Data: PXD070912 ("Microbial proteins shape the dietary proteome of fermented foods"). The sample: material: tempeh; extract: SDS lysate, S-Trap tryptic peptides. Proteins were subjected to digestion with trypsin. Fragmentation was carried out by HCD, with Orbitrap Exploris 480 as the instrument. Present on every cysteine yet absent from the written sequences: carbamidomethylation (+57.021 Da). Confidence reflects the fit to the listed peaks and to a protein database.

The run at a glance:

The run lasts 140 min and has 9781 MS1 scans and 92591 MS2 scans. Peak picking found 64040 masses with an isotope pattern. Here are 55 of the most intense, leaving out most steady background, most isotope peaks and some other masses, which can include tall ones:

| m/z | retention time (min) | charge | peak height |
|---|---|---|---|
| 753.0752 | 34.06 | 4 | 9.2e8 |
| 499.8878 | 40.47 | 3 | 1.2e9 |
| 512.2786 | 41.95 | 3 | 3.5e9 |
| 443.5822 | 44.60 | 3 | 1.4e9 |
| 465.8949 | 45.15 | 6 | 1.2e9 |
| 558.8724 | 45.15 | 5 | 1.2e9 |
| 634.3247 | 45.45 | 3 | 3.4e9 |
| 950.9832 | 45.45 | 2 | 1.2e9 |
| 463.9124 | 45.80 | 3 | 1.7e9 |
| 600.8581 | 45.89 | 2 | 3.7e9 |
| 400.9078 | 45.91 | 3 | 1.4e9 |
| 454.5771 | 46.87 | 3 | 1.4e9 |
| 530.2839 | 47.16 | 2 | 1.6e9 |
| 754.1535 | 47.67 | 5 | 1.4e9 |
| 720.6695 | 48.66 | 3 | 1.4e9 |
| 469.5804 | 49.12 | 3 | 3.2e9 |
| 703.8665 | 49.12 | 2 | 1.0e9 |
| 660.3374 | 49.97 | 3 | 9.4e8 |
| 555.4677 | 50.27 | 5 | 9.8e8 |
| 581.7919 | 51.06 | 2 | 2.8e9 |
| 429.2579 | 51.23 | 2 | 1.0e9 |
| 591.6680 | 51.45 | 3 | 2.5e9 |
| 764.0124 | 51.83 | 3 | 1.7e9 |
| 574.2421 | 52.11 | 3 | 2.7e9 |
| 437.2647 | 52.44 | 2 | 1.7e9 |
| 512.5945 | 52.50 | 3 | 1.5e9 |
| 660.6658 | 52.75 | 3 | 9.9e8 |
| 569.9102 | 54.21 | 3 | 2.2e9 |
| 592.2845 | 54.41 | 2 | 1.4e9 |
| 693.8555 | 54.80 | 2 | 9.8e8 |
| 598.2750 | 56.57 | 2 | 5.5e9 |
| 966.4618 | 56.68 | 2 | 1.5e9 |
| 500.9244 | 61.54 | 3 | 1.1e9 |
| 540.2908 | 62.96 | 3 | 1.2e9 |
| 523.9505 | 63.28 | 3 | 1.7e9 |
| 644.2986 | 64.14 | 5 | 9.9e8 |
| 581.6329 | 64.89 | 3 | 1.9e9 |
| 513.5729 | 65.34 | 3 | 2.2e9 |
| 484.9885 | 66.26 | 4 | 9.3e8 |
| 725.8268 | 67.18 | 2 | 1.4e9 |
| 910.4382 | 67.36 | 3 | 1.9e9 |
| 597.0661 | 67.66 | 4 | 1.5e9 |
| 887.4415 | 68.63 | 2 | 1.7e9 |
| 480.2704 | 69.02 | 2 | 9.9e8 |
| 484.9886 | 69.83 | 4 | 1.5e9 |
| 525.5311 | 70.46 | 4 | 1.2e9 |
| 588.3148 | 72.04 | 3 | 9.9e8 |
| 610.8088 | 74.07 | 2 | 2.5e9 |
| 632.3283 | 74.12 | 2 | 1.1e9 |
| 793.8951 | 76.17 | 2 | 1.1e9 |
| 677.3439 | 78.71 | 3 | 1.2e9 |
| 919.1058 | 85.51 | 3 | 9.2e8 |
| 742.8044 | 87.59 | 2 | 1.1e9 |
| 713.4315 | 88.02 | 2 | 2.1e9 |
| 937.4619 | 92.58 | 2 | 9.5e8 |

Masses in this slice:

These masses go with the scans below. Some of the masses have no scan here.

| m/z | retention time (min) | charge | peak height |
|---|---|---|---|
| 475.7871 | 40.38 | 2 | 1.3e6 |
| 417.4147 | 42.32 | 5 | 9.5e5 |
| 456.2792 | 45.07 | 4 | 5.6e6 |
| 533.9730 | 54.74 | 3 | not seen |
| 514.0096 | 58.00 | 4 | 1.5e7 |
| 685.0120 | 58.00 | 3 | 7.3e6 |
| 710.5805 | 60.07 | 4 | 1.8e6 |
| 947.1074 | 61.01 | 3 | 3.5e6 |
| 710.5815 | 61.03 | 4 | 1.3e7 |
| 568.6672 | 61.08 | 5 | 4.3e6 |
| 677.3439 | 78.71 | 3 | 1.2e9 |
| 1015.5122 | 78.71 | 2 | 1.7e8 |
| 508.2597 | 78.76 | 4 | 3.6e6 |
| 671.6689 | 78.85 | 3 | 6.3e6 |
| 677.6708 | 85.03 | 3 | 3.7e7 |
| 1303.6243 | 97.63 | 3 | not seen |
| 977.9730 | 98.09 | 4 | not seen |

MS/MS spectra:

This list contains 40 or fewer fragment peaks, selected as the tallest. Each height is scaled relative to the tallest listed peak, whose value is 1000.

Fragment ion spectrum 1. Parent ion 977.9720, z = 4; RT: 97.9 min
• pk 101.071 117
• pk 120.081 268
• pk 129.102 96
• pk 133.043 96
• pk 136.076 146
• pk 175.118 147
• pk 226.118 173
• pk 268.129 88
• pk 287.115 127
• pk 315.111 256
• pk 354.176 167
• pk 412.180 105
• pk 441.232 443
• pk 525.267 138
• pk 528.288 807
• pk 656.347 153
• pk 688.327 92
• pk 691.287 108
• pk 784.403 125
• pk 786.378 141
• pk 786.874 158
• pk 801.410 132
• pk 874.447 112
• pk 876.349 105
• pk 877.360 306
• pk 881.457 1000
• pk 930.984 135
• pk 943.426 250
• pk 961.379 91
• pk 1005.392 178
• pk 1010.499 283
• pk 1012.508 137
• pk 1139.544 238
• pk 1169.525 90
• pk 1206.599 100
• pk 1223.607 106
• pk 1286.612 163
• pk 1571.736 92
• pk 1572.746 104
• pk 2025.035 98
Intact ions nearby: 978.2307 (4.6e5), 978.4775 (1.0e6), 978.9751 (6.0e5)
Peaks accounted for: 881.457 y7, 528.288 y4, 441.232 y7^2+, 1010.499 y8, 120.081 imm. F, 315.111 int(PGC), 943.426 y16^2+, 1139.544 y9, 226.118 int(PQ), 354.176 int(PQQ), 1286.612 y10, 786.874 y13^2+ 13C, 656.347 y5, 175.118 y1, 136.076 imm. Y, 786.378 y13^2+, 525.267 b5, 1012.508 b18^2+, 930.984 b17^2+, 801.410 b7, 784.403 y6, 101.071 imm. Q, 874.447 b16^2+, 691.287 int(PSTFEE), 412.180 b4, 1572.746 y13 13C, 133.043 imm. C(cam), 1571.736 y13, 688.327 b6
Possible sequences:
- GPQEIYIQQGKGIFGMIYPGCPSTFEEPQQPQQR (high)

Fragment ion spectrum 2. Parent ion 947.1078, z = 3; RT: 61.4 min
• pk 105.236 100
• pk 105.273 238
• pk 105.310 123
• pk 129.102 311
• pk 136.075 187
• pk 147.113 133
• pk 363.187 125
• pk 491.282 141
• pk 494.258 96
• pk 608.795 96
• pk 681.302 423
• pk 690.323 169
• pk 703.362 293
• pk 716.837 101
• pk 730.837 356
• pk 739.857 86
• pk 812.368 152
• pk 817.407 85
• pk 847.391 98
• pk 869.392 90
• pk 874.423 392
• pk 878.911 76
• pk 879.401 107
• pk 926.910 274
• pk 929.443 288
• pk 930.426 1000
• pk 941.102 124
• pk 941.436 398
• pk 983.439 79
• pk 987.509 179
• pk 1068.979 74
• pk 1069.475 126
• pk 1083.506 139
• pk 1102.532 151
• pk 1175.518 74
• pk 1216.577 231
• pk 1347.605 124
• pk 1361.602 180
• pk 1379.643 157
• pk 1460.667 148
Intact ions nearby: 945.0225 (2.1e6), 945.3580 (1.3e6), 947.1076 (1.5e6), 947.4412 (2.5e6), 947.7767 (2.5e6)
Peaks accounted for: 681.302 b10^2+, 941.436 precursor-NH3^3+, 874.423 y8, 730.837 b11^2+, 129.102 y1-H2O, 703.362 y6, 926.910 b14^2+, 1216.577 y11, 136.075 imm. Y, 1361.602 b10, 987.509 y9, 690.323 y12^2+, 1379.643 y12, 812.368 b12^2+, 1102.532 y10, 1460.667 b11, 491.282 y4, 1083.506 b8, 147.113 y1, 1069.475 b17^2+ 13C, 363.187 y3, 1347.605 y22-NH3^2+, 941.102 precursor-H2O^3+, 494.258 y9^2+, 608.795 y11^2+, 869.392 b13^2+, 739.857 y13^2+, 817.407 y7, 983.439 b15^2+, 878.911 y15^2+, 1068.979 b17^2+
Possible sequences:
- KEYDRIYDYDVYNDLGNPDKSEK (very high)

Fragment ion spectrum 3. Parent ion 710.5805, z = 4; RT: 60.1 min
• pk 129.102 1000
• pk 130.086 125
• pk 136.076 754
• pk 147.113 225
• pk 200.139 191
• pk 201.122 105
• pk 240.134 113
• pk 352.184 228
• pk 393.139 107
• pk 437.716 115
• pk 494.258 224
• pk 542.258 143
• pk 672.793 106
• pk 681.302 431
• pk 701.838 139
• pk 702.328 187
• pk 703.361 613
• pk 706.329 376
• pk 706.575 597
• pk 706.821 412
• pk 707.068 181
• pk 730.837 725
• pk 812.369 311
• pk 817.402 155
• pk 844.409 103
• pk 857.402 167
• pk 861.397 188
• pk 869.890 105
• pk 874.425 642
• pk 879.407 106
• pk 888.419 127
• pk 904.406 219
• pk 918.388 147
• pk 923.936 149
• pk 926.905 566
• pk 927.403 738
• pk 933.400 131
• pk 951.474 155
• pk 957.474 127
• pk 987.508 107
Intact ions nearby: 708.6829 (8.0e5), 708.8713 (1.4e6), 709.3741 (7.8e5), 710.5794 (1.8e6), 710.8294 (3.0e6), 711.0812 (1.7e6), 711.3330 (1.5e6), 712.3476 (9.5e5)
The same neutral mass as scan 2, in a different charge state. The peaks in common include scan 2's b12^2+, b14^2+, y1, y6, y7, y8, y9 and y9^2+.
Peaks accounted for: 129.102 y1-H2O, 136.076 imm. Y, 927.403 y16-H2O^2+, 730.837 b11^2+, 874.425 y8, 703.361 y6, 706.575 precursor-NH3^4+ 13C, 926.905 b14^2+, 681.302 b10^2+, 706.821 precursor-NH3^4+ 13C2, 706.329 precursor-NH3^4+, 812.369 b12^2+, 352.184 y6^2+, 147.113 y1, 494.258 y9^2+, 904.406 y22^3+, 861.397 y21^3+, 707.068 precursor-NH3^4+ 13C3, 857.402 y8-NH3, 817.402 y7, 918.388 b14-NH3^2+, 542.258 b8^2+, 130.086 y1-NH3, 437.716 y8^2+, 240.134 b2-H2O, 393.139 int(YND), 987.508 y9, 672.793 b10-NH3^2+, 869.890 y15-H2O^2+
Possible sequences:
- KEYDRIYDYDVYNDLGNPDKSEK (very high)

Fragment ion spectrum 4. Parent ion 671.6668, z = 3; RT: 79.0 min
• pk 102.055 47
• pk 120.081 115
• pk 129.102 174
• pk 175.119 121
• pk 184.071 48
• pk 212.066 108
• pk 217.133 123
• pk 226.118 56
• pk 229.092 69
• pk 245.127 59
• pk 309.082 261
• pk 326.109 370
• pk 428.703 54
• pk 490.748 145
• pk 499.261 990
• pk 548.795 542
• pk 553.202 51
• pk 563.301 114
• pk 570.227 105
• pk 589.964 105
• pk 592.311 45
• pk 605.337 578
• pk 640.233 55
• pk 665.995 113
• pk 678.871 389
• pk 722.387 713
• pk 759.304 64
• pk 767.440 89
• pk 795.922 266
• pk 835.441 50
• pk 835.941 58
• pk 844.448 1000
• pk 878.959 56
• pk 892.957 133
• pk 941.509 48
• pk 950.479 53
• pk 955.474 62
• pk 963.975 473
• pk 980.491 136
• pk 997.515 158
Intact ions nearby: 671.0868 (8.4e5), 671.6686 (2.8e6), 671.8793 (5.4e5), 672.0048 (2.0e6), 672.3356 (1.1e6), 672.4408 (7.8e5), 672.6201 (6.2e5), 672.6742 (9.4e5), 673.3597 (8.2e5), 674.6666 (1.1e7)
Peaks accounted for: 844.448 y14^2+, 499.261 y8^2+, 722.387 y12^2+, 605.337 y10^2+, 548.795 y9^2+, 678.871 y11^2+, 326.109 b3, 795.922 y13^2+, 309.082 b3-NH3, 997.515 y8, 490.748 y8-NH3^2+, 980.491 y8-NH3, 892.957 y15^2+, 217.133 int(PF-CO), 175.119 y1, 120.081 imm. F, 563.301 y14^3+, 665.995 precursor-NH3^3+, 212.066 b2-NH3, 570.227 b5, 229.092 b2, 245.127 int(PF), 835.941 y14-NH3^2+, 226.118 int(PQ), 640.233 b6-NH3, 553.202 b5-NH3, 835.441 y14-H2O^2+, 102.055 imm. E, 592.311 int(PFSFL)
Possible sequences:
- NNN[Ammonia-loss]PFSFLVPPQESQRR (moderate)

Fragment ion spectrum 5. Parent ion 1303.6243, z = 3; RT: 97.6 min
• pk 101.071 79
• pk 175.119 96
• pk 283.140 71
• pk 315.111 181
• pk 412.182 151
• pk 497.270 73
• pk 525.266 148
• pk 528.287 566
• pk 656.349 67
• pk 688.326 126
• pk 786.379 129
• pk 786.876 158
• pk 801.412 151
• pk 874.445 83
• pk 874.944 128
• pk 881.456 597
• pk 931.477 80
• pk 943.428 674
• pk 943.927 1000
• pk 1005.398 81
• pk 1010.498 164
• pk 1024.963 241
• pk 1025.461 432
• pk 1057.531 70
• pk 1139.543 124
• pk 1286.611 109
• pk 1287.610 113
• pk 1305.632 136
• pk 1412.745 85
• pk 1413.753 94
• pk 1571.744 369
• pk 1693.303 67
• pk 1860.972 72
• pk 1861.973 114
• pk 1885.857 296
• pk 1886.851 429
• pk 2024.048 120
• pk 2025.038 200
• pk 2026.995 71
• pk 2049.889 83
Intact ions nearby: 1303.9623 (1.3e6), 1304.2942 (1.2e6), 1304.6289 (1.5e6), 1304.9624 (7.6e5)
The same neutral mass as scan 1, in a different charge state and at about the same time. Shared peaks include scan 1's y5, y7, y8, y9, y10, y13, y13^2+ and y16^2+.
Peaks accounted for: 943.927 y16^2+ 13C, 943.428 y16^2+, 881.456 y7, 528.287 y4, 1025.461 y17^2+ 13C, 1886.851 y16 13C, 1571.744 y13, 1885.857 y16, 1024.963 y17^2+, 2025.038 b18 13C, 315.111 int(PGC), 1010.498 y8, 786.876 y13^2+ 13C, 801.412 b7, 412.182 b4, 525.266 b5, 786.379 y13^2+, 874.944 b16^2+ 13C, 688.326 b6, 1139.543 y9, 2024.048 b18, 1861.973 b17 13C, 1287.610 y10 13C, 1286.611 y10, 175.119 y1, 1413.753 b13 13C, 1412.745 b13, 874.445 b16^2+, 101.071 imm. Q, 497.270 a5, 1860.972 b17, 283.140 b3, 1057.531 b9, 656.349 y5
Possible sequences:
- GPQEIYIQQGKGIFGMIYPGCPSTFEEPQQPQQR (very high)

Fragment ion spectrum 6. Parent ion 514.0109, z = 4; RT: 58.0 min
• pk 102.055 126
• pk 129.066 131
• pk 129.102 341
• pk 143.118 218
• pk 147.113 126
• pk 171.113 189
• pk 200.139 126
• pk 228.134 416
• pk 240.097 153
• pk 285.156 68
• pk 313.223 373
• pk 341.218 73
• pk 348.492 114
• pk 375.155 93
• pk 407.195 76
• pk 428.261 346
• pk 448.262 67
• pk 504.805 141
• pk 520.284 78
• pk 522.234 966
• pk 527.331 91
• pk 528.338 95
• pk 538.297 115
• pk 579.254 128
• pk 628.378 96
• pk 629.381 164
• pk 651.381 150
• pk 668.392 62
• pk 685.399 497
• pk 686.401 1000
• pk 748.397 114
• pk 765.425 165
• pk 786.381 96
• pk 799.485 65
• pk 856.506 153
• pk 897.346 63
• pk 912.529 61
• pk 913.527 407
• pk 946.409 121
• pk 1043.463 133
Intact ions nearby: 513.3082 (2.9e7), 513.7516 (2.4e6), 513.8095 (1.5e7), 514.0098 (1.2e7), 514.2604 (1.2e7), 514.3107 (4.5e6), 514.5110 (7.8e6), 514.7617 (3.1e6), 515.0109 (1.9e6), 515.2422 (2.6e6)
Peaks accounted for: 522.234 y8^2+, 129.102 y1-H2O, 765.425 b7-H2O, 240.097 b2-H2O, 651.381 b6-H2O, 1043.463 y8, 579.254 y9^2+, 102.055 a1, 147.113 y1, 946.409 y7, 538.297 b5-H2O, 348.492 y8^3+, 786.381 y6, 520.284 y4, 407.195 y3, 341.218 int(INL), 285.156 int(GIN)
Possible sequences:
- EQLKGINLNPCEHIMEK (high)

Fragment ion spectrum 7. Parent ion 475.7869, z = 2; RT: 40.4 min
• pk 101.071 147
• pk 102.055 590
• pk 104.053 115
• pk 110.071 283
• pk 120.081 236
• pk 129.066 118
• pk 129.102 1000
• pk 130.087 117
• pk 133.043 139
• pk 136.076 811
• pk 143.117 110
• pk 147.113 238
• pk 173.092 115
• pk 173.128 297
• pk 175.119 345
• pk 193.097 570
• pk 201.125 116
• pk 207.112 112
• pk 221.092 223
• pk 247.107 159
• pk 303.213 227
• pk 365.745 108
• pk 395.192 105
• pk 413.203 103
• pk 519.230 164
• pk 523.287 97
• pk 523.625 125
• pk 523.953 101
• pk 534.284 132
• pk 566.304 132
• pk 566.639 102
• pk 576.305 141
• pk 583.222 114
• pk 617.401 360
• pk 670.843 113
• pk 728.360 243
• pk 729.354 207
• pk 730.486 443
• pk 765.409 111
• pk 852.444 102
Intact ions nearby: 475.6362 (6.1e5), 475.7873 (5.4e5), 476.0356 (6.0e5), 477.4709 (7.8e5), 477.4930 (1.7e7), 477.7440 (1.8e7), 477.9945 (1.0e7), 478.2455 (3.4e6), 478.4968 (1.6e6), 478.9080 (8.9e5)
Peaks accounted for: 129.102 y1-H2O, 136.076 imm. Y, 193.097 a2, 730.486 y6, 617.401 y5, 147.113 y1, 221.092 b2, 101.071 imm. Q, 130.087 y1-NH3, 365.745 y6^2+
Possible sequences:
- GYLTQLKK (high)

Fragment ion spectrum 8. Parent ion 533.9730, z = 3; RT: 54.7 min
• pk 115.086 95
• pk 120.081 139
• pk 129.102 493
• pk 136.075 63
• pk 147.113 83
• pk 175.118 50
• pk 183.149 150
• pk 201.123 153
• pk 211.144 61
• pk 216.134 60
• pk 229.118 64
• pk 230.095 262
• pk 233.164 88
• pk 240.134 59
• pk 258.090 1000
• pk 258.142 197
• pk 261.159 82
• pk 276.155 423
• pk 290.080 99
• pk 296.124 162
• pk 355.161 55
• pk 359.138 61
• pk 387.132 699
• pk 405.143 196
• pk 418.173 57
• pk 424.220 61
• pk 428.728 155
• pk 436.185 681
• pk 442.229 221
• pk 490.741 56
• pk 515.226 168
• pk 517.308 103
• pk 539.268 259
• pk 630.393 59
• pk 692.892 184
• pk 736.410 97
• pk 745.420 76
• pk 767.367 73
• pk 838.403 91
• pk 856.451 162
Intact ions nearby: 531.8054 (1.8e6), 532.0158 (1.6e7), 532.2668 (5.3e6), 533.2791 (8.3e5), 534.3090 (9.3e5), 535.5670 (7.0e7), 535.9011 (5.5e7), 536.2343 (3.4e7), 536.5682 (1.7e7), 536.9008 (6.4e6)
Peaks accounted for: 692.892 y13^2+, 517.308 y5, 736.410 y14^2+, 745.420 y7, 216.134 b2, 630.393 y6, 175.118 y1
Possible sequences:
- KSPISKDVDLSALAR (high)

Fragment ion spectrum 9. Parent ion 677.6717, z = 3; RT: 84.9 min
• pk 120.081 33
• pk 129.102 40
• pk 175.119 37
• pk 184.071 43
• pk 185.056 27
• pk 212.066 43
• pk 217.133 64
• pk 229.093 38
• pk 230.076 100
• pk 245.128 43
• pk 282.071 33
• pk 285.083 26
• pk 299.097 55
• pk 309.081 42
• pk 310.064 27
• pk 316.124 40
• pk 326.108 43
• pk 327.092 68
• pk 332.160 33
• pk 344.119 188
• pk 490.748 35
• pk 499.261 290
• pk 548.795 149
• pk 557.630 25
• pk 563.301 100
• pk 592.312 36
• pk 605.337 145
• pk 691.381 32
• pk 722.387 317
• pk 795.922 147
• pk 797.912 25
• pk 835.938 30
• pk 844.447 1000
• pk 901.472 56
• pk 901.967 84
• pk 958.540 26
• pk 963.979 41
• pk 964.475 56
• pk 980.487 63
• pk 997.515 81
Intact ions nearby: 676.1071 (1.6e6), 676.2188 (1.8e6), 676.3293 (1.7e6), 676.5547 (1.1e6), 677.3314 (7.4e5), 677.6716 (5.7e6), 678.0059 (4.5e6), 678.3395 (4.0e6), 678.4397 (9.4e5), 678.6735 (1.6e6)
Peaks accounted for: 844.447 y14^2+, 722.387 y12^2+, 499.261 y8^2+, 344.119 b3, 548.795 y9^2+, 795.922 y13^2+, 605.337 y10^2+, 563.301 y14^3+, 230.076 int(NN[Deamidated]), 901.967 y15^2+, 997.515 y8, 327.092 b3-NH3, 217.133 int(PF-CO), 980.487 y8-NH3, 245.128 int(PF), 326.108 b3-H2O, 212.066 b2-NH3, 316.124 a3, 229.093 b2, 175.119 y1, 592.312 int(PFSFL), 490.748 y8-NH3^2+, 120.081 imm. F, 332.160 int(PFS), 691.381 int(PFSFLV), 835.938 y14-NH3^2+
Possible sequences:
- NNN[Deamidated]PFSFLVPPQESQRR (low)
- N[Deamidated]NNPFSFLVPPQESQRR (very low)
- NN[Deamidated]NPFSFLVPPQESQRR (very low)
Too few site-determining ions to place the modification firmly.

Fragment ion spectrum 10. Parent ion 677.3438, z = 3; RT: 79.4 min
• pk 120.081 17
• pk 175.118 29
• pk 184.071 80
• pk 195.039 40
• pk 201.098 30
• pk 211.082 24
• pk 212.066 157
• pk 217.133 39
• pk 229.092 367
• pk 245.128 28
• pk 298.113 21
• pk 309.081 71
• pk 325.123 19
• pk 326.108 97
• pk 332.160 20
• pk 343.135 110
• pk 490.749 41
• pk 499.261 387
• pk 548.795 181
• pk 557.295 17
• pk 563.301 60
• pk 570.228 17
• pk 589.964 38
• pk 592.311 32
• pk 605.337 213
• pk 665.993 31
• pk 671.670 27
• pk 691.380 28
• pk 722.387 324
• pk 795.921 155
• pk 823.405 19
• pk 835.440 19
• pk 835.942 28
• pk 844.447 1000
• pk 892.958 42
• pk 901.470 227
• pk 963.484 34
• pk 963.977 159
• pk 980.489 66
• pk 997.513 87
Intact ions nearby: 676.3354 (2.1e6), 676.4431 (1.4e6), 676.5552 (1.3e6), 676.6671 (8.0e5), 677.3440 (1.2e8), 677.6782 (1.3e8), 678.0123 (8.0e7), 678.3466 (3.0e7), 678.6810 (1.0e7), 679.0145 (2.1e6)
Peaks accounted for: 844.447 y14^2+, 499.261 y8^2+, 229.092 b2, 722.387 y12^2+, 901.470 y15^2+, 605.337 y10^2+, 548.795 y9^2+, 212.066 b2-NH3, 795.921 y13^2+, 343.135 b3, 326.108 b3-NH3, 997.513 y8, 980.489 y8-NH3, 563.301 y14^3+, 892.958 y15-NH3^2+, 490.749 y8-NH3^2+, 217.133 int(PF-CO), 592.311 int(PFSFL), 201.098 a2, 175.118 y1, 835.942 y14-NH3^2+, 245.128 int(PF), 691.380 int(PFSFLV), 671.670 precursor-NH3^3+, 211.082 b2-H2O, 332.160 int(PFS), 835.440 y14-H2O^2+, 325.123 b3-H2O, 570.228 b5-NH3, 120.081 imm. F
Possible sequences:
- NNNPFSFLVPPQESQRR (very high)

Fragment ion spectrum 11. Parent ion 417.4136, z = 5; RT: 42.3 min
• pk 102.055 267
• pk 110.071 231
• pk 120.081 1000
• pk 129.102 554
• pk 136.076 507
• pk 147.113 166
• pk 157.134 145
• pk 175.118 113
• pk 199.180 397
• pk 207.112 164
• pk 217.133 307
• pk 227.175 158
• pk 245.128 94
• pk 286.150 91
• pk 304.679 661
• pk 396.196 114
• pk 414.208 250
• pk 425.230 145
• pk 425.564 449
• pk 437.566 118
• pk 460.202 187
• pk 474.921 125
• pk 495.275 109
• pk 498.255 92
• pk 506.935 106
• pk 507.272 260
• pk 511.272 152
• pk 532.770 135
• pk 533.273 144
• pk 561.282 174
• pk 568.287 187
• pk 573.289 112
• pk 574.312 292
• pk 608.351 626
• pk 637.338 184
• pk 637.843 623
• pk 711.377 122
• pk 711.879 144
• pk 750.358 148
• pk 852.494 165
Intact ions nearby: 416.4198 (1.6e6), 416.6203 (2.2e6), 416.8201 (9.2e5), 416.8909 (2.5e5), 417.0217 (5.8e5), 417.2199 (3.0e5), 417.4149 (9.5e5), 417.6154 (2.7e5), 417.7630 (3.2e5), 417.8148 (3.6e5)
Peaks accounted for: 129.102 y1-H2O, 136.076 imm. Y, 574.312 y11^2+, 102.055 imm. E, 110.071 imm. H, 460.202 b4, 147.113 y1, 852.494 y8, 437.566 y12^3+, 573.289 b5, 495.275 y9^2+
Possible sequences:
- SKEDLEAYSAHPSHVSVVK (high)

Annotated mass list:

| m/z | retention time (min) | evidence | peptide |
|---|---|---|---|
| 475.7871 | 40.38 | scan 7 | GYLTQLKK |
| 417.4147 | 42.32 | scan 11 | SKEDLEAYSAHPSHVSVVK |
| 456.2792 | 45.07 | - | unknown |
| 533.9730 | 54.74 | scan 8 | KSPISKDVDLSALAR |
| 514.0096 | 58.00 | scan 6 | EQLKGINLNPCEHIMEK |
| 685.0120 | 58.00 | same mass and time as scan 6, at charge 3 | EQLKGINLNPCEHIMEK |
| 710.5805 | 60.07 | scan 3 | KEYDRIYDYDVYNDLGNPDKSEK |
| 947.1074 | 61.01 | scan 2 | KEYDRIYDYDVYNDLGNPDKSEK |
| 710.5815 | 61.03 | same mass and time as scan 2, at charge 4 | KEYDRIYDYDVYNDLGNPDKSEK |
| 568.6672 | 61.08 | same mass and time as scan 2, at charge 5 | KEYDRIYDYDVYNDLGNPDKSEK |
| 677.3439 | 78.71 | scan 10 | NNNPFSFLVPPQESQRR |
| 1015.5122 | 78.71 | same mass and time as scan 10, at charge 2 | NNNPFSFLVPPQESQRR |
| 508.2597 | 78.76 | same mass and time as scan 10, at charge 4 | NNNPFSFLVPPQESQRR |
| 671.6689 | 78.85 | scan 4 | NNN[Ammonia-loss]PFSFLVPPQESQRR (uncertain) |
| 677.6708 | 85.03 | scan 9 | NNN[Deamidated]PFSFLVPPQESQRR (site uncertain) |
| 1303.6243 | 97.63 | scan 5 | GPQEIYIQQGKGIFGMIYPGCPSTFEEPQQPQQR |
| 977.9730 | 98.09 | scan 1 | GPQEIYIQQGKGIFGMIYPGCPSTFEEPQQPQQR |